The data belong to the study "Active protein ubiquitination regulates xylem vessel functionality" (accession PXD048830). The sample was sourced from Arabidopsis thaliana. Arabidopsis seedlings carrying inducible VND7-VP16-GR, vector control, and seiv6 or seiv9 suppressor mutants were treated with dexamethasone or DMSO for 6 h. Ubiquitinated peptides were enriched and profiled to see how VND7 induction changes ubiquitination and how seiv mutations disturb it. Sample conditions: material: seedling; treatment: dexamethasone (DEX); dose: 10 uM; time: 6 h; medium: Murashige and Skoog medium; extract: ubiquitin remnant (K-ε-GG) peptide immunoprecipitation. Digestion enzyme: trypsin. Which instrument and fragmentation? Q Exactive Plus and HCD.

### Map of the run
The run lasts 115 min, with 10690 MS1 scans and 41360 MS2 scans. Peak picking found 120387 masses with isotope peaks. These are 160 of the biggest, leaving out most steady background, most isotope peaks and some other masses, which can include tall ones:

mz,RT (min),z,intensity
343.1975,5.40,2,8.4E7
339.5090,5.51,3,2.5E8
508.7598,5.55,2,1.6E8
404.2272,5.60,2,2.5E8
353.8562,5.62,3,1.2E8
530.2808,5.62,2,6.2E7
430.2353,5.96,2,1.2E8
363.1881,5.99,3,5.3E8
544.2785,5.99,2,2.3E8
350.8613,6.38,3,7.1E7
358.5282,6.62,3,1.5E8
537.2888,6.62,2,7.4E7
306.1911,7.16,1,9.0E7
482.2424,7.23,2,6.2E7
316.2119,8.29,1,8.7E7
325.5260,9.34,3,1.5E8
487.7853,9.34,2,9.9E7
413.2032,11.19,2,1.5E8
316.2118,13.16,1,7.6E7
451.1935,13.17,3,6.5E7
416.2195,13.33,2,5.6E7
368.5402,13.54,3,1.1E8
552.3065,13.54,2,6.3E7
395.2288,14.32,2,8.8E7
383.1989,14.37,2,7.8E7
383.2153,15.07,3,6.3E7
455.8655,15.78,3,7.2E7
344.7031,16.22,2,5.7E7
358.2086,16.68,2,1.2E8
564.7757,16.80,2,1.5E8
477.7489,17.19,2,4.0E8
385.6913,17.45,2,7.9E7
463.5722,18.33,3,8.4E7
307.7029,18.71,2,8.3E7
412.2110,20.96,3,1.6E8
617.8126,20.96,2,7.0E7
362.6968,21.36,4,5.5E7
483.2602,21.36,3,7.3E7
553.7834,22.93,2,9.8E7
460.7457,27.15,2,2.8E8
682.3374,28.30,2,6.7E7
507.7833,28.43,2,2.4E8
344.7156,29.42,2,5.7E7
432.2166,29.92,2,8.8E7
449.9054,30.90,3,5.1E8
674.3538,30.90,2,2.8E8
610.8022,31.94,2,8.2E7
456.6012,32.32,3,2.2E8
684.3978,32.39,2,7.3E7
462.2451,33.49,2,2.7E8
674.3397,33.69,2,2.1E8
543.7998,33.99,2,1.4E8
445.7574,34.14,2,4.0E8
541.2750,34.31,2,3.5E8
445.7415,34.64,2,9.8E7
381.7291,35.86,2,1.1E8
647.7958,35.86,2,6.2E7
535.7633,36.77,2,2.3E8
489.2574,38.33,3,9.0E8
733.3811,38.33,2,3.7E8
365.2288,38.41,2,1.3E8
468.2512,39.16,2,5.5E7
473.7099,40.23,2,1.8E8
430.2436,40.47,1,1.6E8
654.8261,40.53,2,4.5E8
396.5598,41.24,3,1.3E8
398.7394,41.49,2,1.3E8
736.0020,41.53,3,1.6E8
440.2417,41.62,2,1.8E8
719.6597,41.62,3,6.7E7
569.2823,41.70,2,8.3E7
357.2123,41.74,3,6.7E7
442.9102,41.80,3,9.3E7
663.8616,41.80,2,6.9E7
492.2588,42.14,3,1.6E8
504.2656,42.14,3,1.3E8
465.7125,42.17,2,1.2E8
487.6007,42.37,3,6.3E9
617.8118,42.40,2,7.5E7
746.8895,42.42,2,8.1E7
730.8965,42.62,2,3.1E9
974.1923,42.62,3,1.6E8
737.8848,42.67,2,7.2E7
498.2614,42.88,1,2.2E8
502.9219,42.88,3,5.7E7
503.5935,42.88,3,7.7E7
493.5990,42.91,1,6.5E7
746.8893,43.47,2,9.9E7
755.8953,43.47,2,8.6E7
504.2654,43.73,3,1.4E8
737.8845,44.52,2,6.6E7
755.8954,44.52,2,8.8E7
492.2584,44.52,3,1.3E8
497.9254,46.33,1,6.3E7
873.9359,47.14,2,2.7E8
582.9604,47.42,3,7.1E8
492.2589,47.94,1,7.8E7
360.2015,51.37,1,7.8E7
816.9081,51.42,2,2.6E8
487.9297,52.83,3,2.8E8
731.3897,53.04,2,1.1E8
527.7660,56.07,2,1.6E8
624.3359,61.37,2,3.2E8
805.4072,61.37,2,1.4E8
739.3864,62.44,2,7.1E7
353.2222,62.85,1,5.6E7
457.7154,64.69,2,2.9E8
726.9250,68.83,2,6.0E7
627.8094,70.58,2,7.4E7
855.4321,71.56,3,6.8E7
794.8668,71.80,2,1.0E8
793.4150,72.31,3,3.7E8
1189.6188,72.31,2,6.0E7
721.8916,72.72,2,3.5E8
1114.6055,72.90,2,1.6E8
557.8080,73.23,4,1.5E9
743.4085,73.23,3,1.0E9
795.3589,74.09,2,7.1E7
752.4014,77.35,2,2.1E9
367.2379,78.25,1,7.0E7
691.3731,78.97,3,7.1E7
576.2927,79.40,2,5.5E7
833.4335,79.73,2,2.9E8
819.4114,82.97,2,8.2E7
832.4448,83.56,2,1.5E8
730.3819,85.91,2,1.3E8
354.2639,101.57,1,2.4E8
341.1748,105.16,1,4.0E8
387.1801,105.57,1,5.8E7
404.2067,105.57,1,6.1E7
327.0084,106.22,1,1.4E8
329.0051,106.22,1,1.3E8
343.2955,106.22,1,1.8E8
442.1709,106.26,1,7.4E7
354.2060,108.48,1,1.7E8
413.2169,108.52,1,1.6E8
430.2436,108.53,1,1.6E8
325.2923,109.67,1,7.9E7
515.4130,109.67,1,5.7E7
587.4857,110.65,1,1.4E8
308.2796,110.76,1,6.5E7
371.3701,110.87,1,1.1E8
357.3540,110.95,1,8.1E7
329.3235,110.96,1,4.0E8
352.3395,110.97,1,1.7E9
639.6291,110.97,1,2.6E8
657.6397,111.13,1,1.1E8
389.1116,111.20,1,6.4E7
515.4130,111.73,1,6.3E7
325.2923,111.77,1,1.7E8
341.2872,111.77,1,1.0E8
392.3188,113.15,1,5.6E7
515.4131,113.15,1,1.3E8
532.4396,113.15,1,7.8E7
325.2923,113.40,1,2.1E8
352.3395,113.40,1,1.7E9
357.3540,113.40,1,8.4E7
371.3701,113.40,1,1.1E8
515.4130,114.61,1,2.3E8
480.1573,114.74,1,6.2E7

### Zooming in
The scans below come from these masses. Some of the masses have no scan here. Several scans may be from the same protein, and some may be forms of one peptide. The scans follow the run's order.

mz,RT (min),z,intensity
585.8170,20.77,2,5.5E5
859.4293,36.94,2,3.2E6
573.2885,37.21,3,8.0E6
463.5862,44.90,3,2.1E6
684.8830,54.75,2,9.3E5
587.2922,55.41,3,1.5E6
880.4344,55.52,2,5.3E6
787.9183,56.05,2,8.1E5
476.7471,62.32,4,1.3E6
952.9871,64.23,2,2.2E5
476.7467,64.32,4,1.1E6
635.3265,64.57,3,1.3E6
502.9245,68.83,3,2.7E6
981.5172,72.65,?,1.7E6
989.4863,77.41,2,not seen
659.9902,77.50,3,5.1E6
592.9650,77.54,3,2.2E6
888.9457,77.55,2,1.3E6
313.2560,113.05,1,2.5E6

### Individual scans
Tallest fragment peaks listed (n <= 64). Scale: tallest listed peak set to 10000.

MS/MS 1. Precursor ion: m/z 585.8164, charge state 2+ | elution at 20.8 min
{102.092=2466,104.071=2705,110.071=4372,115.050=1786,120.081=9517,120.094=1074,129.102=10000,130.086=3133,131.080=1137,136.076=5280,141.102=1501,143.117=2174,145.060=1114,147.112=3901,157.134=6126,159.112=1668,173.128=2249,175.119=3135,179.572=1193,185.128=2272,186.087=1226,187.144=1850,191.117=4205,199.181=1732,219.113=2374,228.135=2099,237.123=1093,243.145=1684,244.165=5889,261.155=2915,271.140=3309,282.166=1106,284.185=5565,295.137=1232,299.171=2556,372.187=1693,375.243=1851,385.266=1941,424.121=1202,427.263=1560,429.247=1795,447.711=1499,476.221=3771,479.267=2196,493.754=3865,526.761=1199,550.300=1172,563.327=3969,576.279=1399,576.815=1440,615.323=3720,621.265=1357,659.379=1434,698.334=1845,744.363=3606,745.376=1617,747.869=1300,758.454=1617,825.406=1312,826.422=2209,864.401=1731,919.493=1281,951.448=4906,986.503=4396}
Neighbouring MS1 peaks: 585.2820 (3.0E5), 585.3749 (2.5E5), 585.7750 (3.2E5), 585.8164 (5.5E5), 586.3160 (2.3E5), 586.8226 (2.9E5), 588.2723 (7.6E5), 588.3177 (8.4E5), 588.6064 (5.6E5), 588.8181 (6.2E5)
Possible identities:
1. AIK[+114.0429]EWGQPK (prob. 0.99)
Annotation:
{102.092=2466 ?,104.071=2705 ?,110.071=4372 ?,115.050=1786 ?,120.081=9517 ?,120.094=1074 ?,129.102=10000 y(1)-H2O,130.086=3133 y(1)-NH3,131.080=1137 ?,136.076=5280 ?,141.102=1501 ?,143.117=2174 ?,145.060=1114 ?,147.112=3901 y(1),157.134=6126 a(2),159.112=1668 ?,173.128=2249 ?,175.119=3135 ?,179.572=1193 ?,185.128=2272 b(2),186.087=1226 ?,187.144=1850 ?,191.117=4205 ?,199.181=1732 ?,219.113=2374 ?,228.135=2099 ?,237.123=1093 ?,243.145=1684 ?,244.165=5889 y(2),261.155=2915 ?,271.140=3309 ?,282.166=1106 ?,284.185=5565 ?,295.137=1232 ?,299.171=2556 ?,372.187=1693 ?,375.243=1851 ?,385.266=1941 ?,424.121=1202 ?,427.263=1560 b(3),429.247=1795 y(4),447.711=1499 ?,476.221=3771 ?,479.267=2196 ?,493.754=3865 y(7)^2,526.761=1199 ?,550.300=1172 y(8)^2,563.327=3969 ?,576.279=1399 ?,576.815=1440 parent-H2O^2,615.323=3720 y(5),621.265=1357 ?,659.379=1434 ?,698.334=1845 ?,744.363=3606 y(6),745.376=1617 ?,747.869=1300 ?,758.454=1617 ?,825.406=1312 ?,826.422=2209 ?,864.401=1731 ?,919.493=1281 ?,951.448=4906 ?,986.503=4396 y(7)}

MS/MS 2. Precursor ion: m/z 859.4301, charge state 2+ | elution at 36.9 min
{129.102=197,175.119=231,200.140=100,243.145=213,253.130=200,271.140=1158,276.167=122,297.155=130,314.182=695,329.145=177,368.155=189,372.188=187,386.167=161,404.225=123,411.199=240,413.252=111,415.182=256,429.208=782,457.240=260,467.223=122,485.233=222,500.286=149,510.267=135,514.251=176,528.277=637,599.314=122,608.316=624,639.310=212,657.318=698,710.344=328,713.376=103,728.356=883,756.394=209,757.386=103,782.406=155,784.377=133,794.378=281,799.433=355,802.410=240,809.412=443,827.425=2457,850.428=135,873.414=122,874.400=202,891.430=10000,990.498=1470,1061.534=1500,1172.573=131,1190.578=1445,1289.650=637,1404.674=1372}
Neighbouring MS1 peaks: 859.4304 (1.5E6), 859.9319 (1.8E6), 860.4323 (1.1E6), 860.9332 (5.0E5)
Possible identities:
1. AK[+114.0429]DVEAVPGEGFQTR (prob. 0.99)
Annotation:
{129.102=197 ?,175.119=231 y(1),200.140=100 ?,243.145=213 ?,253.130=200 ?,271.140=1158 ?,276.167=122 y(2),297.155=130 b(2)-NH3,314.182=695 b(2),329.145=177 ?,368.155=189 ?,372.188=187 ?,386.167=161 ?,404.225=123 y(3),411.199=240 b(3)-H2O,413.252=111 ?,415.182=256 DVEA internal,429.208=782 b(3),457.240=260 K[+114.0429]DV internal,467.223=122 ?,485.233=222 ?,500.286=149 a(4),510.267=135 b(4)-H2O,514.251=176 ?,528.277=637 b(4),599.314=122 ?,608.316=624 y(5),639.310=212 b(5)-H2O,657.318=698 b(5),710.344=328 b(6)-H2O,713.376=103 ?,728.356=883 b(6),756.394=209 ?,757.386=103 ?,782.406=155 ?,784.377=133 ?,794.378=281 y(7),799.433=355 a(7),802.410=240 ?,809.412=443 b(7)-H2O,827.425=2457 b(7),850.428=135 parent-H2O^2,873.414=122 y(8)-H2O,874.400=202 y(8)-NH3,891.430=10000 y(8),990.498=1470 y(9),1061.534=1500 y(10),1172.573=131 y(11)-H2O,1190.578=1445 y(11),1289.650=637 y(12),1404.674=1372 y(13)}

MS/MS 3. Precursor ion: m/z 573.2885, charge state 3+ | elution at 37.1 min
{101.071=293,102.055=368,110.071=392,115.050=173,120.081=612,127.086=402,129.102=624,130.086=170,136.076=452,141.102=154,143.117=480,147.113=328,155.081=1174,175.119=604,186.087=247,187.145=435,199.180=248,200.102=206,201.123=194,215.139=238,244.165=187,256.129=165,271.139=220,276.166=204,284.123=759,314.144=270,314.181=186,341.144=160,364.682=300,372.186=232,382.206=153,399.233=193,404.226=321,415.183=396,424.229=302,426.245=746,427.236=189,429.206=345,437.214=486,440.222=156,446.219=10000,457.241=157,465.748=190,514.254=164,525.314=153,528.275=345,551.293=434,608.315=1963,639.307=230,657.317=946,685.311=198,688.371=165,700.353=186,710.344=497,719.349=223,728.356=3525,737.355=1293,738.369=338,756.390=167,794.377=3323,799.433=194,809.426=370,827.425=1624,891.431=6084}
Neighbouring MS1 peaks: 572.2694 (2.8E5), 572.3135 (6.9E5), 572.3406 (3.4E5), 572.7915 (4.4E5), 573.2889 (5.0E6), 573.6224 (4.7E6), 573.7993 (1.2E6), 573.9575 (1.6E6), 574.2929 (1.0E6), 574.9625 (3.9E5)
The same neutral mass as scan 2, in a different charge state and at about the same time. Recurring here: scan 2's b(6), b(7), y(1), y(2), y(3), y(5), y(7) and y(8).
Possible identities:
1. AK[+114.0429]DVEAVPGEGFQTR (prob. 0.99)
Annotation:
{101.071=293 Q immonium,102.055=368 E immonium,110.071=392 ?,115.050=173 ?,120.081=612 F immonium,127.086=402 PG-CO internal,129.102=624 ?,130.086=170 ?,136.076=452 ?,141.102=154 ?,143.117=480 ?,147.113=328 ?,155.081=1174 PG internal,175.119=604 y(1),186.087=247 ?,187.145=435 ?,199.180=248 ?,200.102=206 ?,201.123=194 ?,215.139=238 ?,244.165=187 ?,256.129=165 b(4)-NH3^2,271.139=220 ?,276.166=204 y(2),284.123=759 PGE internal,314.144=270 ?,314.181=186 b(2),341.144=160 PGEG internal,364.682=300 b(6)^2,372.186=232 ?,382.206=153 ?,399.233=193 ?,404.226=321 y(3),415.183=396 DVEA internal,424.229=302 ?,426.245=746 ?,427.236=189 ?,429.206=345 b(3),437.214=486 y(8)-H2O^2,440.222=156 ?,446.219=10000 y(8)^2,457.241=157 K[+114.0429]DV internal,465.748=190 ?,514.254=164 ?,525.314=153 ?,528.275=345 b(4),551.293=434 y(4),608.315=1963 y(5),639.307=230 b(5)-H2O,657.317=946 b(5),685.311=198 ?,688.371=165 ?,700.353=186 ?,710.344=497 b(6)-H2O,719.349=223 y(6)-H2O,728.356=3525 b(6),737.355=1293 y(6),738.369=338 ?,756.390=167 ?,794.377=3323 y(7),799.433=194 a(7),809.426=370 ?,827.425=1624 b(7),891.431=6084 y(8)}

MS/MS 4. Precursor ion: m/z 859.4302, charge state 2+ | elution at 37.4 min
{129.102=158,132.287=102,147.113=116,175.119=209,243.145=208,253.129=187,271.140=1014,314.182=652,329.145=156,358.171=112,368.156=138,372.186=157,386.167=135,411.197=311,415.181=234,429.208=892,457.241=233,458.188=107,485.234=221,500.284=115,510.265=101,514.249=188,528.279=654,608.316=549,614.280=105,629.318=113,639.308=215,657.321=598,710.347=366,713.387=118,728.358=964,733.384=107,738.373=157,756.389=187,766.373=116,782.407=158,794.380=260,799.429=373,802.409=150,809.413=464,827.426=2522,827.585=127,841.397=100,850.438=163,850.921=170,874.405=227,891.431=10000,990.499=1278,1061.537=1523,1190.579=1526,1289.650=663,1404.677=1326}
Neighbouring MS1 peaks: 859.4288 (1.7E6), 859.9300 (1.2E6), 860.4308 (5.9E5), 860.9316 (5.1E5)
Same precursor as scan 2. Shared peaks include scan 2's y(5), y(7), y(8), y(9), y(10), y(11), y(12) and y(13).
Possible identities:
1. AK[+114.0429]DVEAVPGEGFQTR (prob. 0.99)
Annotation:
{129.102=158 ?,132.287=102 ?,147.113=116 ?,175.119=209 y(1),243.145=208 ?,253.129=187 ?,271.140=1014 ?,314.182=652 b(2),329.145=156 ?,358.171=112 K[+114.0429]D internal,368.156=138 ?,372.186=157 ?,386.167=135 ?,411.197=311 b(3)-H2O,415.181=234 DVEA internal,429.208=892 b(3),457.241=233 K[+114.0429]DV internal,458.188=107 ?,485.234=221 ?,500.284=115 a(4),510.265=101 b(4)-H2O,514.249=188 ?,528.279=654 b(4),608.316=549 y(5),614.280=105 ?,629.318=113 ?,639.308=215 b(5)-H2O,657.321=598 b(5),710.347=366 b(6)-H2O,713.387=118 ?,728.358=964 b(6),733.384=107 ?,738.373=157 ?,756.389=187 ?,766.373=116 ?,782.407=158 ?,794.380=260 y(7),799.429=373 a(7),802.409=150 ?,809.413=464 b(7)-H2O,827.426=2522 b(7),827.585=127 ?,841.397=100 ?,850.438=163 ?,850.921=170 parent-NH3^2,874.405=227 y(8)-NH3,891.431=10000 y(8),990.499=1278 y(9),1061.537=1523 y(10),1190.579=1526 y(11),1289.650=663 y(12),1404.677=1326 y(13)}

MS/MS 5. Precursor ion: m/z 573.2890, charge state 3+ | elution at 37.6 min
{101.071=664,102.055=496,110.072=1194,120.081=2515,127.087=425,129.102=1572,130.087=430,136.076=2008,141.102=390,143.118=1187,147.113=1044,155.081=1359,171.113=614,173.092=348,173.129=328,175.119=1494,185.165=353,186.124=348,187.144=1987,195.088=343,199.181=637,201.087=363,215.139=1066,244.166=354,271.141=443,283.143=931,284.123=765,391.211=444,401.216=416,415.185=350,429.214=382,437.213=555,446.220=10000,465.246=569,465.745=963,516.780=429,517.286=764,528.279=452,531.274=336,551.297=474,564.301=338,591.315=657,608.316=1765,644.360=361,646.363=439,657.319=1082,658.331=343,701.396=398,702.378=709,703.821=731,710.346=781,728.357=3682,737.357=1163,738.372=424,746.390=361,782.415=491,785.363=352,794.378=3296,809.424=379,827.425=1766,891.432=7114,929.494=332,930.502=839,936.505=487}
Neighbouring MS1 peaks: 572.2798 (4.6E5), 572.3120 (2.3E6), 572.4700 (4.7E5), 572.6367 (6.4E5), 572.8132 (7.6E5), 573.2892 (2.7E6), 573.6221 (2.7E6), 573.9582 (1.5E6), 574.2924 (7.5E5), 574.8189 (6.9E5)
The same neutral mass as scan 2, in a different charge state. The peaks in common include scan 2's b(4), b(5), b(6), b(7), y(1), y(5), y(7) and y(8).
Possible identities:
1. AK[+114.0429]DVEAVPGEGFQTR (prob. 0.99)
Annotation:
{101.071=664 Q immonium,102.055=496 E immonium,110.072=1194 ?,120.081=2515 F immonium,127.087=425 PG-CO internal,129.102=1572 ?,130.087=430 ?,136.076=2008 ?,141.102=390 ?,143.118=1187 AV-CO internal,147.113=1044 ?,155.081=1359 PG internal,171.113=614 AV internal,173.092=348 EA-CO internal,173.129=328 ?,175.119=1494 y(1),185.165=353 ?,186.124=348 ?,187.144=1987 ?,195.088=343 ?,199.181=637 ?,201.087=363 EA internal,215.139=1066 ?,244.166=354 ?,271.141=443 ?,283.143=931 ?,284.123=765 PGE internal,391.211=444 ?,401.216=416 a(3),415.185=350 DVEA internal,429.214=382 ?,437.213=555 y(8)-H2O^2,446.220=10000 y(8)^2,465.246=569 ?,465.745=963 ?,516.780=429 ?,517.286=764 ?,528.279=452 b(4),531.274=336 y(10)^2,551.297=474 y(4),564.301=338 ?,591.315=657 ?,608.316=1765 y(5),644.360=361 ?,646.363=439 ?,657.319=1082 b(5),658.331=343 ?,701.396=398 ?,702.378=709 ?,703.821=731 ?,710.346=781 b(6)-H2O,728.357=3682 b(6),737.357=1163 y(6),738.372=424 ?,746.390=361 ?,782.415=491 ?,785.363=352 ?,794.378=3296 y(7),809.424=379 ?,827.425=1766 b(7),891.432=7114 y(8),929.494=332 ?,930.502=839 ?,936.505=487 ?}

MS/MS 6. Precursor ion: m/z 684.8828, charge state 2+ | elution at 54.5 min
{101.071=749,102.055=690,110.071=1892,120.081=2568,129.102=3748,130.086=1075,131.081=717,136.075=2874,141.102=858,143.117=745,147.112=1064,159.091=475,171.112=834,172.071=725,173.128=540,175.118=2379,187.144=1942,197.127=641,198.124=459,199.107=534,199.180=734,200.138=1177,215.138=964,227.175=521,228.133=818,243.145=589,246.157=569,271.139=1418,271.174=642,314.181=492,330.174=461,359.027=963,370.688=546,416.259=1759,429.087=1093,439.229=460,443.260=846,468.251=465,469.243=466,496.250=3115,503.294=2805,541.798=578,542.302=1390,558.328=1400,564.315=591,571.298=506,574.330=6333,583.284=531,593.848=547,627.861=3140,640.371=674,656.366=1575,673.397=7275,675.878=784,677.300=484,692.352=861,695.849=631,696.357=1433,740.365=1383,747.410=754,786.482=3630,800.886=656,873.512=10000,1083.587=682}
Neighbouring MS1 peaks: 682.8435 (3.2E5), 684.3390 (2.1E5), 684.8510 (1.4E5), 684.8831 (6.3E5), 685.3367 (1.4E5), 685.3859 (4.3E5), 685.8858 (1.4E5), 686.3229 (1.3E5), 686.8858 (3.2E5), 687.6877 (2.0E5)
Possible identities:
1. [-17.0265]-QAAK[+114.0429]SIVASGLAR (prob. 0.99)
Annotation:
{101.071=749 Q immonium,102.055=690 ?,110.071=1892 ?,120.081=2568 ?,129.102=3748 ?,130.086=1075 ?,131.081=717 ?,136.075=2874 ?,141.102=858 ?,143.117=745 VA-CO internal,147.112=1064 ?,159.091=475 ?,171.112=834 VA internal,172.071=725 ?,173.128=540 ?,175.118=2379 y(1),187.144=1942 ?,197.127=641 ?,198.124=459 ?,199.107=534 ?,199.180=734 ?,200.138=1177 ?,215.138=964 ?,227.175=521 ?,228.133=818 ?,243.145=589 ?,246.157=569 y(2),271.139=1418 ?,271.174=642 ?,314.181=492 AK[+114.0429] internal,330.174=461 K[+114.0429]S internal,359.027=963 ?,370.688=546 ?,416.259=1759 y(4),429.087=1093 ?,439.229=460 ?,443.260=846 K[+114.0429]SI internal,468.251=465 b(9)-H2O^2,469.243=466 ?,496.250=3115 b(4),503.294=2805 y(5),541.798=578 ?,542.302=1390 ?,558.328=1400 y(10)^2,564.315=591 ?,571.298=506 ?,574.330=6333 y(6),583.284=531 b(5),593.848=547 y(11)^2,627.861=3140 ?,640.371=674 ?,656.366=1575 y(7)-NH3,673.397=7275 y(7),675.878=784 parent-H2O^2,677.300=484 ?,692.352=861 ?,695.849=631 ?,696.357=1433 b(6),740.365=1383 ?,747.410=754 ?,786.482=3630 y(8),800.886=656 ?,873.512=10000 y(9),1083.587=682 ?}

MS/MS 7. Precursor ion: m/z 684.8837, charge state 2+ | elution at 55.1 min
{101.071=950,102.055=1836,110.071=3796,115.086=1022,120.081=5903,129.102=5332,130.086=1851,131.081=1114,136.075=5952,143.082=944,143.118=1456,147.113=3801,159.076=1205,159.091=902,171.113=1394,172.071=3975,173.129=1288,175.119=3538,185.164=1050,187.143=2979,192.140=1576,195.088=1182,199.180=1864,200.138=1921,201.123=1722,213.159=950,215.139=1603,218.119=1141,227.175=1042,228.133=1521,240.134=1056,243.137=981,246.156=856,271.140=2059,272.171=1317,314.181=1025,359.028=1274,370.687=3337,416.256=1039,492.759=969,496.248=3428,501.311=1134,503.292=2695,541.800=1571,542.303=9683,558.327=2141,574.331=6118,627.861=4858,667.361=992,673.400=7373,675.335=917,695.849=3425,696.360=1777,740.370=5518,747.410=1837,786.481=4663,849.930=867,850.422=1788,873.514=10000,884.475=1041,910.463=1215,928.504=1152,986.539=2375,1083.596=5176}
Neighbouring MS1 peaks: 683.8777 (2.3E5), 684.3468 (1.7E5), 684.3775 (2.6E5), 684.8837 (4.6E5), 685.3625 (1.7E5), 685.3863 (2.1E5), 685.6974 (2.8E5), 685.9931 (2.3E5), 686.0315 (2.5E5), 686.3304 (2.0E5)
Same precursor as scan 6. Shared peaks include that scan's y(2), y(4), y(5), y(6), y(7), y(8), y(9) and y(10)^2.
Possible identities:
1. [-17.0265]-QAAK[+114.0429]SIVASGLAR (prob. 0.99)
Annotation:
{101.071=950 Q immonium,102.055=1836 ?,110.071=3796 ?,115.086=1022 ?,120.081=5903 ?,129.102=5332 ?,130.086=1851 ?,131.081=1114 ?,136.075=5952 ?,143.082=944 ?,143.118=1456 ?,147.113=3801 ?,159.076=1205 ?,159.091=902 ?,171.113=1394 ?,172.071=3975 ?,173.129=1288 ?,175.119=3538 y(1),185.164=1050 ?,187.143=2979 ?,192.140=1576 ?,195.088=1182 ?,199.180=1864 ?,200.138=1921 ?,201.123=1722 ?,213.159=950 ?,215.139=1603 ?,218.119=1141 ?,227.175=1042 ?,228.133=1521 ?,240.134=1056 ?,243.137=981 ?,246.156=856 y(2),271.140=2059 ?,272.171=1317 ?,314.181=1025 ?,359.028=1274 ?,370.687=3337 ?,416.256=1039 y(4),492.759=969 ?,496.248=3428 b(4),501.311=1134 ?,503.292=2695 y(5),541.800=1571 ?,542.303=9683 ?,558.327=2141 y(10)^2,574.331=6118 y(6),627.861=4858 ?,667.361=992 ?,673.400=7373 y(7),675.335=917 ?,695.849=3425 ?,696.360=1777 b(6),740.370=5518 ?,747.410=1837 ?,786.481=4663 y(8),849.930=867 ?,850.422=1788 ?,873.514=10000 y(9),884.475=1041 ?,910.463=1215 ?,928.504=1152 ?,986.539=2375 ?,1083.596=5176 ?}

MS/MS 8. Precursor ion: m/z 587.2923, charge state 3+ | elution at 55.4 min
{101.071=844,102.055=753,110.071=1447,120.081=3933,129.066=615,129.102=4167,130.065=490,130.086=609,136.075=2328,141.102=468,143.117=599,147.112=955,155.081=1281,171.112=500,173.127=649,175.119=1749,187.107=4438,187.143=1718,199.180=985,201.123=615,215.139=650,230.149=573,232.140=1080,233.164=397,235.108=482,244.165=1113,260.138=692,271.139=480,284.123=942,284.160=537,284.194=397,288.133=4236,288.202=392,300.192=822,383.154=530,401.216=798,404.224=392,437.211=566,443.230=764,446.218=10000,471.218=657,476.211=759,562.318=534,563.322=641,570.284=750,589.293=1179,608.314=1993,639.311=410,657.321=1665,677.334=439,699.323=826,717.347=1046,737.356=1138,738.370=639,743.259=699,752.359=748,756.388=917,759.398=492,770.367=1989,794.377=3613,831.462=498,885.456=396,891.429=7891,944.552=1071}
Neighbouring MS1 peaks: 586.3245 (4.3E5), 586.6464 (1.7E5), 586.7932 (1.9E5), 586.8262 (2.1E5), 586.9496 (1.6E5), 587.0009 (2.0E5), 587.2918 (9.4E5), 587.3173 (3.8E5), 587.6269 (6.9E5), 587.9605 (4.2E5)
Compared with scan 4, this peptide measures about 42.01 Da heavier. The peaks in common include that scan's y(1), y(5), y(7) and y(8). Shifted by that mass: scan 4's b(3) to 471.218, b(4) to 570.284, b(5) to 699.323, b(6) to 770.367.
Possible identities:
1. [+42.0106]-AK[+114.0429]DVEAVPGEGFQTR (prob. 0.99)
Annotation:
{101.071=844 Q immonium,102.055=753 E immonium,110.071=1447 ?,120.081=3933 F immonium,129.066=615 ?,129.102=4167 ?,130.065=490 ?,130.086=609 ?,136.075=2328 ?,141.102=468 ?,143.117=599 AV-CO internal,147.112=955 ?,155.081=1281 PG internal,171.112=500 AV internal,173.127=649 ?,175.119=1749 y(1),187.107=4438 ?,187.143=1718 ?,199.180=985 ?,201.123=615 ?,215.139=650 ?,230.149=573 ?,232.140=1080 ?,233.164=397 ?,235.108=482 ?,244.165=1113 ?,260.138=692 ?,271.139=480 ?,284.123=942 PGE internal,284.160=537 ?,284.194=397 ?,288.133=4236 ?,288.202=392 ?,300.192=822 ?,383.154=530 ?,401.216=798 ?,404.224=392 y(3),437.211=566 y(8)-H2O^2,443.230=764 ?,446.218=10000 y(8)^2,471.218=657 b(3),476.211=759 ?,562.318=534 ?,563.322=641 ?,570.284=750 b(4),589.293=1179 ?,608.314=1993 y(5),639.311=410 ?,657.321=1665 ?,677.334=439 ?,699.323=826 b(5),717.347=1046 ?,737.356=1138 y(6),738.370=639 ?,743.259=699 ?,752.359=748 b(6)-H2O,756.388=917 ?,759.398=492 ?,770.367=1989 b(6),794.377=3613 y(7),831.462=498 ?,885.456=396 ?,891.429=7891 y(8),944.552=1071 ?}

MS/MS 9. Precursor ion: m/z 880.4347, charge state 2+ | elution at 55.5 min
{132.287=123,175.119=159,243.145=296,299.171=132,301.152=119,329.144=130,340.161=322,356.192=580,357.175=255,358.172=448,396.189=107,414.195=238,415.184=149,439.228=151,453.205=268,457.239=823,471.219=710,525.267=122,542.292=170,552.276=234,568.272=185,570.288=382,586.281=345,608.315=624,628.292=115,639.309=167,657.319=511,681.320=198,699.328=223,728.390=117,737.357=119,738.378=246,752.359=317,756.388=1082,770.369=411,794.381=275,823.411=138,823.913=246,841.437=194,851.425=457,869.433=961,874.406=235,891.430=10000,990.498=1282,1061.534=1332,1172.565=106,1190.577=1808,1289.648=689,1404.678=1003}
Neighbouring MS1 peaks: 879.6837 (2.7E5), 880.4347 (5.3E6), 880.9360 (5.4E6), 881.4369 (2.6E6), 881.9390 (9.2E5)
The same neutral mass as scan 8, at another charge and at about the same time. Recurring here: scan 8's b(4), b(5), b(6), y(1), y(5), y(6), y(7) and y(8).
Possible identities:
1. [+42.0106]-AK[+114.0429]DVEAVPGEGFQTR (prob. 0.99)
Annotation:
{132.287=123 ?,175.119=159 y(1),243.145=296 ?,299.171=132 ?,301.152=119 ?,329.144=130 ?,340.161=322 ?,356.192=580 b(2),357.175=255 ?,358.172=448 K[+114.0429]D internal,396.189=107 ?,414.195=238 ?,415.184=149 DVEA internal,439.228=151 ?,453.205=268 b(3)-H2O,457.239=823 K[+114.0429]DV internal,471.219=710 b(3),525.267=122 ?,542.292=170 a(4),552.276=234 b(4)-H2O,568.272=185 b(10)-NH3^2,570.288=382 b(4),586.281=345 K[+114.0429]DVE internal,608.315=624 y(5),628.292=115 ?,639.309=167 ?,657.319=511 ?,681.320=198 b(5)-H2O,699.328=223 b(5),728.390=117 ?,737.357=119 y(6),738.378=246 ?,752.359=317 b(6)-H2O,756.388=1082 ?,770.369=411 b(6),794.381=275 y(7),823.411=138 ?,823.913=246 y(14)^2,841.437=194 a(7),851.425=457 b(7)-H2O,869.433=961 b(7),874.406=235 y(8)-NH3,891.430=10000 y(8),990.498=1282 y(9),1061.534=1332 y(10),1172.565=106 y(11)-H2O,1190.577=1808 y(11),1289.648=689 y(12),1404.678=1003 y(13)}

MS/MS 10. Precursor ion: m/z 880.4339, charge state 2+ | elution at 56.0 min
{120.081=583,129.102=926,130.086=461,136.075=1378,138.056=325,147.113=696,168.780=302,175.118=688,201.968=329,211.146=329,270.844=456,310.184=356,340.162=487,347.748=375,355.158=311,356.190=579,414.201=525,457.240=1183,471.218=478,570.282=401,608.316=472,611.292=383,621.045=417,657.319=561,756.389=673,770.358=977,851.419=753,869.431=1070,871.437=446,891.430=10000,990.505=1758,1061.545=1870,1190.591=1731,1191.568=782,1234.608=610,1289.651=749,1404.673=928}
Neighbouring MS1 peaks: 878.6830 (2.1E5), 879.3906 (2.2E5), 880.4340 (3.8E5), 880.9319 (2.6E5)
The same precursor as scan 9. The peaks in common include scan 9's y(1), y(5), y(8), y(9), y(10), y(11), y(12) and y(13).
Possible identities:
1. [+42.0106]-AK[+114.0429]DVEAVPGEGFQTR (prob. 0.99)
Annotation:
{120.081=583 F immonium,129.102=926 ?,130.086=461 ?,136.075=1378 ?,138.056=325 ?,147.113=696 ?,168.780=302 ?,175.118=688 y(1),201.968=329 ?,211.146=329 ?,270.844=456 ?,310.184=356 ?,340.162=487 ?,347.748=375 ?,355.158=311 ?,356.190=579 b(2),414.201=525 ?,457.240=1183 K[+114.0429]DV internal,471.218=478 b(3),570.282=401 b(4),608.316=472 y(5),611.292=383 ?,621.045=417 ?,657.319=561 ?,756.389=673 ?,770.358=977 b(6),851.419=753 b(7)-H2O,869.431=1070 b(7),871.437=446 parent-H2O^2,891.430=10000 y(8),990.505=1758 y(9),1061.545=1870 y(10),1190.591=1731 y(11),1191.568=782 b(11)-H2O,1234.608=610 ?,1289.651=749 y(12),1404.673=928 y(13)}

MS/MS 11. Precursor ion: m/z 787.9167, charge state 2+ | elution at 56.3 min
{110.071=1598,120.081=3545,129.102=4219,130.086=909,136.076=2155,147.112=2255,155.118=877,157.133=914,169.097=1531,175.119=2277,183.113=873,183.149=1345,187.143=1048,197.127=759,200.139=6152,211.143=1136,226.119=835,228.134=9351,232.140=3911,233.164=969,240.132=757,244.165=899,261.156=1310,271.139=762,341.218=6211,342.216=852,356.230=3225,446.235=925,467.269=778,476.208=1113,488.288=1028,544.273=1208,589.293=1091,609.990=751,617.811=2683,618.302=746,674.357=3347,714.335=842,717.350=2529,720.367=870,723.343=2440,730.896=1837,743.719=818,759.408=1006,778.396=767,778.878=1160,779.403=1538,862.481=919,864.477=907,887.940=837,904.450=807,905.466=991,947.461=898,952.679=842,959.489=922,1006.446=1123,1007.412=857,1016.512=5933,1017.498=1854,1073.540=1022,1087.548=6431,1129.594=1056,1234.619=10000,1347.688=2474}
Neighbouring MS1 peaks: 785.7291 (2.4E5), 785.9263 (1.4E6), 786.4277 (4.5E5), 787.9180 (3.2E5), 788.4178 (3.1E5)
Possible identities: unknown

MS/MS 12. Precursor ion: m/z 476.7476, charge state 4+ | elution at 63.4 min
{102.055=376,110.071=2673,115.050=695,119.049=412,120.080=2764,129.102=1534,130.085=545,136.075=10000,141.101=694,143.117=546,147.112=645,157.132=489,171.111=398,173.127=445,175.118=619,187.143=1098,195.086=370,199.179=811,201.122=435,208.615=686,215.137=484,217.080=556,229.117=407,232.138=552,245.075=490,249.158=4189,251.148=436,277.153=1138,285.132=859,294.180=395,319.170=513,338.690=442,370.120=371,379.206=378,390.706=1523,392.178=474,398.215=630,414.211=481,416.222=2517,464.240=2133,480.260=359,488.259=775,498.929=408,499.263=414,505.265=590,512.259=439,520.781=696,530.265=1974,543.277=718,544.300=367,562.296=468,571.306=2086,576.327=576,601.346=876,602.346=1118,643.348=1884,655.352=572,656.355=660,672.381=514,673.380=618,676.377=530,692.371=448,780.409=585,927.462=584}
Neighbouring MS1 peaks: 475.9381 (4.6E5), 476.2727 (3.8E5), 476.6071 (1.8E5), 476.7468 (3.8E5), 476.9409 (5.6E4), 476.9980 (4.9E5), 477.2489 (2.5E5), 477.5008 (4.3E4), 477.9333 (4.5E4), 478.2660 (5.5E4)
Possible identities:
1. YLDEK[+114.0429]TIFHLNPSGR (prob. 0.99)
Annotation:
{102.055=376 E immonium,110.071=2673 H immonium,115.050=695 ?,119.049=412 ?,120.080=2764 F immonium,129.102=1534 ?,130.085=545 ?,136.075=10000 Y immonium,141.101=694 ?,143.117=546 ?,147.112=645 ?,157.132=489 ?,171.111=398 ?,173.127=445 ?,175.118=619 y(1),187.143=1098 TI-CO internal,195.086=370 ?,199.179=811 ?,201.122=435 LD-CO internal,208.615=686 y(4)^2,215.137=484 TI internal,217.080=556 DE-CO internal,229.117=407 LD internal,232.138=552 y(2),245.075=490 DE internal,249.158=4189 a(2),251.148=436 HL internal,277.153=1138 b(2),285.132=859 FH internal,294.180=395 ?,319.170=513 y(3),338.690=442 ?,370.120=371 ?,379.206=378 ?,390.706=1523 y(7)^2,392.178=474 b(3),398.215=630 y(4)-H2O,414.211=481 ?,416.222=2517 y(4),464.240=2133 y(8)^2,480.260=359 ?,488.259=775 ?,498.929=408 ?,499.263=414 TIFH internal,505.265=590 ?,512.259=439 y(5)-H2O,520.781=696 y(9)^2,530.265=1974 y(5),543.277=718 y(13)^3,544.300=367 ?,562.296=468 y(10)-H2O^2,571.306=2086 y(10)^2,576.327=576 ?,601.346=876 ?,602.346=1118 ?,643.348=1884 y(6),655.352=572 ?,656.355=660 ?,672.381=514 ?,673.380=618 ?,676.377=530 ?,692.371=448 y(11)^2,780.409=585 y(7),927.462=584 ?}
Another precursor seems to contribute: LYHLQVALGHFK (3+, m/z 475.94): y(1) at 147.112; y(2) at 294.180; b(3) at 414.211; y(4) at 488.259; y(5) at 601.346; b(5) at 655.352; y(6) at 672.381

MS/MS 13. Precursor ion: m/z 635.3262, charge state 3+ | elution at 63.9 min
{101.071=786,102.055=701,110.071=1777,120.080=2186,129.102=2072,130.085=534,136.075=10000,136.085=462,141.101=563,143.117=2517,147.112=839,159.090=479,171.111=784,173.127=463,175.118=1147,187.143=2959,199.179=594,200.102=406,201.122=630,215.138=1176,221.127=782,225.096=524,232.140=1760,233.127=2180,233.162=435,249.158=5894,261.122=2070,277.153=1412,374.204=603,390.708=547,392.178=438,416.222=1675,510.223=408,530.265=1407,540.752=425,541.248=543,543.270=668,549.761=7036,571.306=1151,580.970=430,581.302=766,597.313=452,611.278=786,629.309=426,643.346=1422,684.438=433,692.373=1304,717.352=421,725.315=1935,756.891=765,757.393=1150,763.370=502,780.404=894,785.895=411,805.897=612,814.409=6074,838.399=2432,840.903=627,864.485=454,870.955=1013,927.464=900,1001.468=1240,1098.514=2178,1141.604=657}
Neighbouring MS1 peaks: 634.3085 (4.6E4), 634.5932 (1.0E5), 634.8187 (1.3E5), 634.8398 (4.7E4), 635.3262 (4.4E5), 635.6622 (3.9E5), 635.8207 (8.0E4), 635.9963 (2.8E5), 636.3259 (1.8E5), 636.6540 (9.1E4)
Same neutral mass as scan 12, in a different charge state. Recurring here: that scan's y(2), y(4), y(5), y(6), y(7), y(7)^2, y(10)^2 and y(11)^2.
Possible identities:
1. YLDEK[+114.0429]TIFHLNPSGR (prob. 0.99)
Annotation:
{101.071=786 ?,102.055=701 E immonium,110.071=1777 H immonium,120.080=2186 F immonium,129.102=2072 ?,130.085=534 ?,136.075=10000 Y immonium,136.085=462 ?,141.101=563 ?,143.117=2517 ?,147.112=839 ?,159.090=479 ?,171.111=784 ?,173.127=463 ?,175.118=1147 y(1),187.143=2959 TI-CO internal,199.179=594 ?,200.102=406 y(4)-NH3^2,201.122=630 ?,215.138=1176 TI internal,221.127=782 ?,225.096=524 ?,232.140=1760 y(2),233.127=2180 ?,233.162=435 ?,249.158=5894 a(2),261.122=2070 ?,277.153=1412 b(2),374.204=603 ?,390.708=547 y(7)^2,392.178=438 b(3),416.222=1675 y(4),510.223=408 ?,530.265=1407 y(5),540.752=425 ?,541.248=543 ?,543.270=668 ?,549.761=7036 ?,571.306=1151 y(10)^2,580.970=430 y(14)^3,581.302=766 y(14)^3 13C,597.313=452 ?,611.278=786 ?,629.309=426 ?,643.346=1422 y(6),684.438=433 ?,692.373=1304 y(11)^2,717.352=421 ?,725.315=1935 ?,756.891=765 y(12)^2,757.393=1150 y(12)^2 13C,763.370=502 ?,780.404=894 y(7),785.895=411 ?,805.897=612 y(13)-NH3^2,814.409=6074 y(13)^2,838.399=2432 ?,840.903=627 ?,864.485=454 ?,870.955=1013 y(14)^2,927.464=900 y(8),1001.468=1240 ?,1098.514=2178 ?,1141.604=657 y(10)}

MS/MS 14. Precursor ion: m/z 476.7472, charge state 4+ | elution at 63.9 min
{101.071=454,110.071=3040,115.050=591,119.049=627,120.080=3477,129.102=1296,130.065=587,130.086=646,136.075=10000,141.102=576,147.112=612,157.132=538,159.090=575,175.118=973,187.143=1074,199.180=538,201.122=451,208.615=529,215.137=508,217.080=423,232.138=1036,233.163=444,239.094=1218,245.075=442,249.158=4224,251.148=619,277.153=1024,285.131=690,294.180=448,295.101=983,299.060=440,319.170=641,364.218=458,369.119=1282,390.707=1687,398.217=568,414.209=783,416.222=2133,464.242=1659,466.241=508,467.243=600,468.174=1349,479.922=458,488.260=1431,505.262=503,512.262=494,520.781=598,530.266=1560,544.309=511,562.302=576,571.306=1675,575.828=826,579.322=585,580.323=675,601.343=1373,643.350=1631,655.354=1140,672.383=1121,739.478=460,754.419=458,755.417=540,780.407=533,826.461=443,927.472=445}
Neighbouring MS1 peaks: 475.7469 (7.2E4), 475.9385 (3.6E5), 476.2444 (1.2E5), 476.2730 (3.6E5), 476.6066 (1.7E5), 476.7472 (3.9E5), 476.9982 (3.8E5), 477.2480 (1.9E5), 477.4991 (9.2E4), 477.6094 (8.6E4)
The same precursor as scan 12. Shared peaks include that scan's y(4)^2, y(5), y(6), y(7), y(7)^2, y(8)^2, y(9)^2 and y(10)^2.
Possible identities:
1. YLDEK[+114.0429]TIFHLNPSGR (prob. 0.99)
Annotation:
{101.071=454 ?,110.071=3040 H immonium,115.050=591 ?,119.049=627 ?,120.080=3477 F immonium,129.102=1296 ?,130.065=587 ?,130.086=646 ?,136.075=10000 Y immonium,141.102=576 ?,147.112=612 ?,157.132=538 ?,159.090=575 ?,175.118=973 y(1),187.143=1074 TI-CO internal,199.180=538 ?,201.122=451 ?,208.615=529 y(4)^2,215.137=508 TI internal,217.080=423 DE-CO internal,232.138=1036 y(2),233.163=444 ?,239.094=1218 ?,245.075=442 DE internal,249.158=4224 a(2),251.148=619 HL internal,277.153=1024 b(2),285.131=690 FH internal,294.180=448 ?,295.101=983 ?,299.060=440 ?,319.170=641 y(3),364.218=458 ?,369.119=1282 ?,390.707=1687 y(7)^2,398.217=568 y(4)-H2O,414.209=783 ?,416.222=2133 y(4),464.242=1659 y(8)^2,466.241=508 ?,467.243=600 ?,468.174=1349 ?,479.922=458 ?,488.260=1431 ?,505.262=503 ?,512.262=494 FHLN internal,520.781=598 y(9)^2,530.266=1560 y(5),544.309=511 ?,562.302=576 y(10)-H2O^2,571.306=1675 y(10)^2,575.828=826 ?,579.322=585 ?,580.323=675 ?,601.343=1373 ?,643.350=1631 y(6),655.354=1140 ?,672.383=1121 ?,739.478=460 ?,754.419=458 ?,755.417=540 ?,780.407=533 y(7),826.461=443 ?,927.472=445 y(8)}
Another precursor seems to contribute: LYHLQVALGHFK (3+, m/z 475.94): y(1) at 147.112; y(2) at 294.180; b(3) at 414.209; y(4) at 488.260; y(5) at 601.343; b(5) at 655.354; y(6) at 672.383; b(6) at 754.419

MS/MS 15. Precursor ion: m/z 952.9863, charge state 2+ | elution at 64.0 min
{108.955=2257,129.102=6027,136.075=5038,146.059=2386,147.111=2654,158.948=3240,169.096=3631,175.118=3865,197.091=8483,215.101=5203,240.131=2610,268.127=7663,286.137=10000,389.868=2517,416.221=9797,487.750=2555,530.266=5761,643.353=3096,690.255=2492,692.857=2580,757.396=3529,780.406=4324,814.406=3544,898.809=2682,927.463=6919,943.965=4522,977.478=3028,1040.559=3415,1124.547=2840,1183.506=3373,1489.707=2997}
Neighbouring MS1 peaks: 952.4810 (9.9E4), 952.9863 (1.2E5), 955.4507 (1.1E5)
Possible identities:
1. YLDEK[+114.0429]TIFHLNPSGR selected as M+1 (prob. 0.99)
Annotation:
{108.955=2257 ?,129.102=6027 ?,136.075=5038 Y immonium,146.059=2386 ?,147.111=2654 ?,158.948=3240 ?,169.096=3631 ?,175.118=3865 y(1),197.091=8483 ?,215.101=5203 ?,240.131=2610 ?,268.127=7663 ?,286.137=10000 ?,389.868=2517 ?,416.221=9797 y(4),487.750=2555 ?,530.266=5761 y(5),643.353=3096 y(6),690.255=2492 ?,692.857=2580 ?,757.396=3529 ?,780.406=4324 y(7),814.406=3544 y(13)^2,898.809=2682 ?,927.463=6919 y(8),943.965=4522 parent-NH3^2,977.478=3028 b(7),1040.559=3415 y(9),1124.547=2840 b(8),1183.506=3373 ?,1489.707=2997 ?}

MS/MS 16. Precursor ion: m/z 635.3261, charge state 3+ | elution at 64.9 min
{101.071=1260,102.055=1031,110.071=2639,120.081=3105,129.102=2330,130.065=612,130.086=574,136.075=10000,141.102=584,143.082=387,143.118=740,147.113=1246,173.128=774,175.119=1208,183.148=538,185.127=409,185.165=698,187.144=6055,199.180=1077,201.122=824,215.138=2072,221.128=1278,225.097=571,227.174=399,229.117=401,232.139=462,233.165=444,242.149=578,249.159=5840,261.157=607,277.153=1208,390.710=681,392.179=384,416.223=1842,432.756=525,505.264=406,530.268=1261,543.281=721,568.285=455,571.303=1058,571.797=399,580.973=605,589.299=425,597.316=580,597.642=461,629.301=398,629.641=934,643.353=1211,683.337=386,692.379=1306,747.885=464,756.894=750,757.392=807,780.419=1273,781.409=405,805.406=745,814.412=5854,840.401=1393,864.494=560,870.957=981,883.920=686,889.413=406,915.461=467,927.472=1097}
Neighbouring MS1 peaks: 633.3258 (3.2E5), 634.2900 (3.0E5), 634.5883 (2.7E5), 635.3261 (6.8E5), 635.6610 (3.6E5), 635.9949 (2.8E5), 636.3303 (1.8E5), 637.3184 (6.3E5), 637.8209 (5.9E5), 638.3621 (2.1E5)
Same precursor as scan 13. The peaks in common include that scan's y(7)^2, y(8), y(10)^2, y(11)^2, y(12)^2, y(13)^2, y(14)^2 and y(14)^3.
Possible identities:
1. YLDEK[+114.0429]TIFHLNPSGR (prob. 0.99)
Annotation:
{101.071=1260 ?,102.055=1031 E immonium,110.071=2639 H immonium,120.081=3105 F immonium,129.102=2330 ?,130.065=612 ?,130.086=574 ?,136.075=10000 Y immonium,141.102=584 ?,143.082=387 ?,143.118=740 ?,147.113=1246 ?,173.128=774 ?,175.119=1208 y(1),183.148=538 ?,185.127=409 ?,185.165=698 ?,187.144=6055 TI-CO internal,199.180=1077 ?,201.122=824 LD-CO internal,215.138=2072 TI internal,221.128=1278 ?,225.097=571 ?,227.174=399 ?,229.117=401 LD internal,232.139=462 y(2),233.165=444 ?,242.149=578 ?,249.159=5840 a(2),261.157=607 ?,277.153=1208 b(2),390.710=681 y(7)^2,392.179=384 b(3),416.223=1842 y(4),432.756=525 ?,505.264=406 ?,530.268=1261 y(5),543.281=721 ?,568.285=455 ?,571.303=1058 y(10)^2,571.797=399 ?,580.973=605 y(14)^3,589.299=425 ?,597.316=580 ?,597.642=461 ?,629.301=398 ?,629.641=934 parent-NH3^3,643.353=1211 y(6),683.337=386 ?,692.379=1306 y(11)^2,747.885=464 y(12)-H2O^2,756.894=750 y(12)^2,757.392=807 y(12)^2 13C,780.419=1273 y(7),781.409=405 ?,805.406=745 y(13)-H2O^2,814.412=5854 y(13)^2,840.401=1393 ?,864.494=560 ?,870.957=981 y(14)^2,883.920=686 ?,889.413=406 ?,915.461=467 ?,927.472=1097 y(8)}

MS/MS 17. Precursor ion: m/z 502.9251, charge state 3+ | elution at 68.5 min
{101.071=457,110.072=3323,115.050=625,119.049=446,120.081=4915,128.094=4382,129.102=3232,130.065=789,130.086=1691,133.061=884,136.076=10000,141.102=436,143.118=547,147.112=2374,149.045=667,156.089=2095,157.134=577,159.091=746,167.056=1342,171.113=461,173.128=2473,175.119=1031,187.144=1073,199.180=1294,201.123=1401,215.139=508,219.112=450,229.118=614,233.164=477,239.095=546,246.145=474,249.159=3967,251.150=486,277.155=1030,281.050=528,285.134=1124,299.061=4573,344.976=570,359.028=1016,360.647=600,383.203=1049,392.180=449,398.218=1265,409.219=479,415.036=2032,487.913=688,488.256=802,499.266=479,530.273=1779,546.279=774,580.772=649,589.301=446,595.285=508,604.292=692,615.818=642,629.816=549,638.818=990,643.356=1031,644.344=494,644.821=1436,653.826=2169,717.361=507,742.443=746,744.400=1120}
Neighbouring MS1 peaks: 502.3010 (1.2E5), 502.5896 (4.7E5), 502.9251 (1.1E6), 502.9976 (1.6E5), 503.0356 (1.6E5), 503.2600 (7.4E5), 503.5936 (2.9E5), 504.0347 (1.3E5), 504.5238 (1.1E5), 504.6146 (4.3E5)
Against scan 16, the neutral mass is about 397.20 Da lighter. Recurring here: scan 16's b(2) and b(3). Moved by the same mass, divided by the ion's charge: that scan's y(5) to 133.061 (y(1) here), y(6) to 246.145 (y(2) here), y(8) to 530.273 (y(4) here), y(13)^2 to 615.818 (y(9)^2 here).
Possible identities:
1. YLDEK[+114.0429]TIFHLN (prob. 0.95)
Annotation:
{101.071=457 ?,110.072=3323 H immonium,115.050=625 y(1)-H2O,119.049=446 ?,120.081=4915 F immonium,128.094=4382 ?,129.102=3232 ?,130.065=789 ?,130.086=1691 ?,133.061=884 y(1),136.076=10000 Y immonium,141.102=436 ?,143.118=547 ?,147.112=2374 ?,149.045=667 ?,156.089=2095 ?,157.134=577 ?,159.091=746 ?,167.056=1342 ?,171.113=461 ?,173.128=2473 ?,175.119=1031 ?,187.144=1073 ?,199.180=1294 ?,201.123=1401 ?,215.139=508 ?,219.112=450 ?,229.118=614 y(2)-NH3,233.164=477 ?,239.095=546 ?,246.145=474 y(2),249.159=3967 a(2),251.150=486 ?,277.155=1030 b(2),281.050=528 ?,285.134=1124 ?,299.061=4573 ?,344.976=570 ?,359.028=1016 ?,360.647=600 ?,383.203=1049 y(3),392.180=449 b(3),398.218=1265 IFH internal,409.219=479 ?,415.036=2032 ?,487.913=688 ?,488.256=802 ?,499.266=479 TIFH internal,530.273=1779 y(4),546.279=774 ?,580.772=649 ?,589.301=446 ?,595.285=508 ?,604.292=692 ?,615.818=642 y(9)^2,629.816=549 ?,638.818=990 ?,643.356=1031 y(5),644.344=494 ?,644.821=1436 ?,653.826=2169 ?,717.361=507 ?,742.443=746 ?,744.400=1120 y(6)}

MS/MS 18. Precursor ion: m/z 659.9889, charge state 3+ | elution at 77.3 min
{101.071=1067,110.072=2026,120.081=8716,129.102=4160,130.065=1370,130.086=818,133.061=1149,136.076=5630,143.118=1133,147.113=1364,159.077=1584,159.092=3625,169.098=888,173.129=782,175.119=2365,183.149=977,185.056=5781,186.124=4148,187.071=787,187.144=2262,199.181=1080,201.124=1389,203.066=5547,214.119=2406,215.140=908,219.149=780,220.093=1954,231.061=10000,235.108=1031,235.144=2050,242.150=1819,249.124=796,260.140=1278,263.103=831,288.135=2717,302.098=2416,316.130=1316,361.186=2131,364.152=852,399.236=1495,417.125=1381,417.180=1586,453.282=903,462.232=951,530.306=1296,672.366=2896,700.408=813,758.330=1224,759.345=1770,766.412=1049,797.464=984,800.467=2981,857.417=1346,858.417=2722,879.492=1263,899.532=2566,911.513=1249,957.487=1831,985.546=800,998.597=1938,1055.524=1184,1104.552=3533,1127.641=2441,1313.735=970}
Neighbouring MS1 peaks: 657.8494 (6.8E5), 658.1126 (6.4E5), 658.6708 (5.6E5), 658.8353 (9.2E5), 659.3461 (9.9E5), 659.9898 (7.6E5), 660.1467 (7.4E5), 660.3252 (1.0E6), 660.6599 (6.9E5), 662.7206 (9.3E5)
Possible identities:
1. DDADFTWEVVKPLK[+114.0429]SN (prob. 0.99)
Annotation:
{101.071=1067 ?,110.072=2026 ?,120.081=8716 F immonium,129.102=4160 ?,130.065=1370 ?,130.086=818 ?,133.061=1149 y(1),136.076=5630 ?,143.118=1133 ?,147.113=1364 ?,159.077=1584 ?,159.092=3625 W immonium,169.098=888 ?,173.129=782 ?,175.119=2365 ?,183.149=977 ?,185.056=5781 ?,186.124=4148 ?,187.071=787 ?,187.144=2262 ?,199.181=1080 ?,201.124=1389 ?,203.066=5547 a(2),214.119=2406 ?,215.140=908 ?,219.149=780 ?,220.093=1954 y(2),231.061=10000 b(2),235.108=1031 ?,235.144=2050 ?,242.150=1819 ?,249.124=796 ?,260.140=1278 ?,263.103=831 ?,288.135=2717 ?,302.098=2416 b(3),316.130=1316 ?,361.186=2131 ?,364.152=852 DFT internal,399.236=1495 ?,417.125=1381 b(4),417.180=1586 TWE internal,453.282=903 PLK[+114.0429] internal,462.232=951 y(3),530.306=1296 ?,672.366=2896 y(5),700.408=813 ?,758.330=1224 ?,759.345=1770 ?,766.412=1049 ?,797.464=984 ?,800.467=2981 y(6),857.417=1346 ?,858.417=2722 ?,879.492=1263 ?,899.532=2566 y(7),911.513=1249 ?,957.487=1831 ?,985.546=800 ?,998.597=1938 y(8),1055.524=1184 ?,1104.552=3533 ?,1127.641=2441 y(9),1313.735=970 y(10)}

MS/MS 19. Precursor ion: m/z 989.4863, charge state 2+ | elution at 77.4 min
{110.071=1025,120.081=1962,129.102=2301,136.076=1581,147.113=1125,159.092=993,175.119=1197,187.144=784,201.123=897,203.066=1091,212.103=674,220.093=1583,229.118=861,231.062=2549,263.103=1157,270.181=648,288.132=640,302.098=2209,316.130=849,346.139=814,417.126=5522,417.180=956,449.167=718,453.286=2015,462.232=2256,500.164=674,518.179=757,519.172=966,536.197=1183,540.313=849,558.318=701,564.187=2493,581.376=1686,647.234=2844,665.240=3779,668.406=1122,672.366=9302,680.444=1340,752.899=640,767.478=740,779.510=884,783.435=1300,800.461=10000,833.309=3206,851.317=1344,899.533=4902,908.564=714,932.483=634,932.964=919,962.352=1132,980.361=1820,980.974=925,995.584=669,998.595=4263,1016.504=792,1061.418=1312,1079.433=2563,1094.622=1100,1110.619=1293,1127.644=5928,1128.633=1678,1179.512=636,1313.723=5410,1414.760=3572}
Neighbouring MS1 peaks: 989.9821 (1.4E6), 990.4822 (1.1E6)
Same neutral mass as scan 18, at another charge and at about the same time. Shared peaks include that scan's y(2), y(3), y(5), y(6), y(7), y(8), y(9) and y(10).
Possible identities:
1. DDADFTWEVVKPLK[+114.0429]SN (prob. 0.98)
Annotation:
{110.071=1025 ?,120.081=1962 F immonium,129.102=2301 ?,136.076=1581 ?,147.113=1125 ?,159.092=993 W immonium,175.119=1197 ?,187.144=784 ?,201.123=897 EV-CO internal,203.066=1091 a(2),212.103=674 ?,220.093=1583 y(2),229.118=861 EV internal,231.062=2549 b(2),263.103=1157 DF internal,270.181=648 ?,288.132=640 TW internal,302.098=2209 b(3),316.130=849 WE internal,346.139=814 ?,417.126=5522 b(4),417.180=956 TWE internal,449.167=718 DADF internal,453.286=2015 ?,462.232=2256 y(3),500.164=674 ?,518.179=757 ?,519.172=966 ?,536.197=1183 a(5),540.313=849 PLK[+114.0429]S internal,558.318=701 ?,564.187=2493 b(5),581.376=1686 KPLK[+114.0429] internal,647.234=2844 b(6)-H2O,665.240=3779 b(6),668.406=1122 ?,672.366=9302 y(5),680.444=1340 ?,752.899=640 ?,767.478=740 ?,779.510=884 ?,783.435=1300 y(6)-NH3,800.461=10000 y(6),833.309=3206 b(7)-H2O,851.317=1344 b(7),899.533=4902 y(7),908.564=714 ?,932.483=634 ?,932.964=919 ?,962.352=1132 b(8)-H2O,980.361=1820 b(8),980.974=925 parent-NH3^2,995.584=669 ?,998.595=4263 y(8),1016.504=792 ?,1061.418=1312 b(9)-H2O,1079.433=2563 b(9),1094.622=1100 ?,1110.619=1293 y(9)-NH3,1127.644=5928 y(9),1128.633=1678 ?,1179.512=636 ?,1313.723=5410 y(10),1414.760=3572 y(11)}

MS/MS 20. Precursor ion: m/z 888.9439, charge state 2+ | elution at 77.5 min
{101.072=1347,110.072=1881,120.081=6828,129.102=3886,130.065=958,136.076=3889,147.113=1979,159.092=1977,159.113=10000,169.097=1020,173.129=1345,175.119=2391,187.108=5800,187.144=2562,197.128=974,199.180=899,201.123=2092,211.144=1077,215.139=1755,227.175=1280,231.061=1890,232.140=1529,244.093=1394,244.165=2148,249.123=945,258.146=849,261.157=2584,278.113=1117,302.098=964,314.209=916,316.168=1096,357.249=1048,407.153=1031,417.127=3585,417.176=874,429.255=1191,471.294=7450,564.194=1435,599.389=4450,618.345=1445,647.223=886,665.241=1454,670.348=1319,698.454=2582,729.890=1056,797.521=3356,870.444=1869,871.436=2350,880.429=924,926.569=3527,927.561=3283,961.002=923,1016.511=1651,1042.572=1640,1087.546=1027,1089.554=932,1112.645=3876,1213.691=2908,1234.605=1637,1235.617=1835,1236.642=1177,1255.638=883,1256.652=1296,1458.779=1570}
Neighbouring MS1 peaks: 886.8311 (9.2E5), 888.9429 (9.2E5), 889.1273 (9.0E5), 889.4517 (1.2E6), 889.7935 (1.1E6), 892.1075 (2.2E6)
Against scan 18, this peptide measures about 201.07 Da lighter. Recurring here: that scan's b(2), b(3) and b(4). Moved by the same mass: scan 18's y(6) to 599.389 (y(4) here), y(7) to 698.454 (y(5) here), y(8) to 797.521 (y(6) here), y(9) to 926.569 (y(7) here), y(10) to 1112.645 (y(8) here).
Possible identities:
1. DDADFTWEVVK[+114.0429]PLK (prob. 0.90)
2. DDADFTWEVVKPLK[+114.0429] (prob. 0.05)
Annotation under the best match:
{101.072=1347 ?,110.072=1881 ?,120.081=6828 F immonium,129.102=3886 y(1)-H2O,130.065=958 ?,136.076=3889 ?,147.113=1979 y(1),159.092=1977 W immonium,159.113=10000 ?,169.097=1020 ?,173.129=1345 ?,175.119=2391 ?,187.108=5800 ?,187.144=2562 ?,197.128=974 ?,199.180=899 ?,201.123=2092 ?,211.144=1077 ?,215.139=1755 ?,227.175=1280 ?,231.061=1890 b(2),232.140=1529 ?,244.093=1394 ?,244.165=2148 ?,249.123=945 ?,258.146=849 ?,261.157=2584 ?,278.113=1117 ?,302.098=964 b(3),314.209=916 ?,316.168=1096 ?,357.249=1048 y(3),407.153=1031 ?,417.127=3585 b(4),417.176=874 TWE internal,429.255=1191 ?,471.294=7450 ?,564.194=1435 b(5),599.389=4450 y(4),618.345=1445 ?,647.223=886 b(6)-H2O,665.241=1454 b(6),670.348=1319 ?,698.454=2582 y(5),729.890=1056 y(11)-NH3^2,797.521=3356 y(6),870.444=1869 ?,871.436=2350 ?,880.429=924 parent-NH3^2,926.569=3527 y(7),927.561=3283 ?,961.002=923 ?,1016.511=1651 ?,1042.572=1640 ?,1087.546=1027 ?,1089.554=932 ?,1112.645=3876 y(8),1213.691=2908 y(9),1234.605=1637 ?,1235.617=1835 ?,1236.642=1177 ?,1255.638=883 ?,1256.652=1296 ?,1458.779=1570 y(11)-NH3}

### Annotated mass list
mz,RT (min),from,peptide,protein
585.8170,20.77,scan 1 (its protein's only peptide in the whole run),AIK[+114.0429]EWGQPK,CHS (rests on one peptide)
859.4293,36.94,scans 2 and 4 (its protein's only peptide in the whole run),AK[+114.0429]DVEAVPGEGFQTR,PIP2-1 (rests on one peptide)
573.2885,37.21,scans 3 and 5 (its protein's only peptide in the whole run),AK[+114.0429]DVEAVPGEGFQTR,PIP2-1 (rests on one peptide)
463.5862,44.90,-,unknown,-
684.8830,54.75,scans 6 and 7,[-17.0265]-QAAK[+114.0429]SIVASGLAR,METK4
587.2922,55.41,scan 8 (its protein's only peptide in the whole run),[+42.0106]-AK[+114.0429]DVEAVPGEGFQTR,PIP2-1 (rests on one peptide)
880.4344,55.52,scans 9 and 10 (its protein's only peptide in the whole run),[+42.0106]-AK[+114.0429]DVEAVPGEGFQTR,PIP2-1 (rests on one peptide)
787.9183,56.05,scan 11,unknown,-
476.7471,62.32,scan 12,YLDEK[+114.0429]TIFHLNPSGR,METK4 (or a close relative)
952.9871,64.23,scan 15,YLDEK[+114.0429]TIFHLNPSGR selected as M+1,METK4 (or a close relative)
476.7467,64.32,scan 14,YLDEK[+114.0429]TIFHLNPSGR,METK4 (or a close relative)
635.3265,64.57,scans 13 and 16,YLDEK[+114.0429]TIFHLNPSGR,METK4 (or a close relative)
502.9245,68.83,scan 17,YLDEK[+114.0429]TIFHLN,METK4 (or a close relative)
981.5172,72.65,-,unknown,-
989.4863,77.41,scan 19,DDADFTWEVVKPLK[+114.0429]SN,METK4
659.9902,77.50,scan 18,DDADFTWEVVKPLK[+114.0429]SN,METK4
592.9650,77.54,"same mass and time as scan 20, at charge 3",DDADFTWEVVK[+114.0429]PLK (site uncertain),METK4
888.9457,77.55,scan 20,DDADFTWEVVK[+114.0429]PLK (site uncertain),METK4
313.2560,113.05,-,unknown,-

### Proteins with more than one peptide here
- Scans 6, 7, 12, 13, 14, 15, 16, 17, 18, 19 and 20: 5 peptides of S-adenosylmethionine synthase 4 (METK4, Q9LUT2). These scans cover residues 223-237, 288-300 and 374-389 of its 393 residues. 2 of the peptides could also come from a close relative.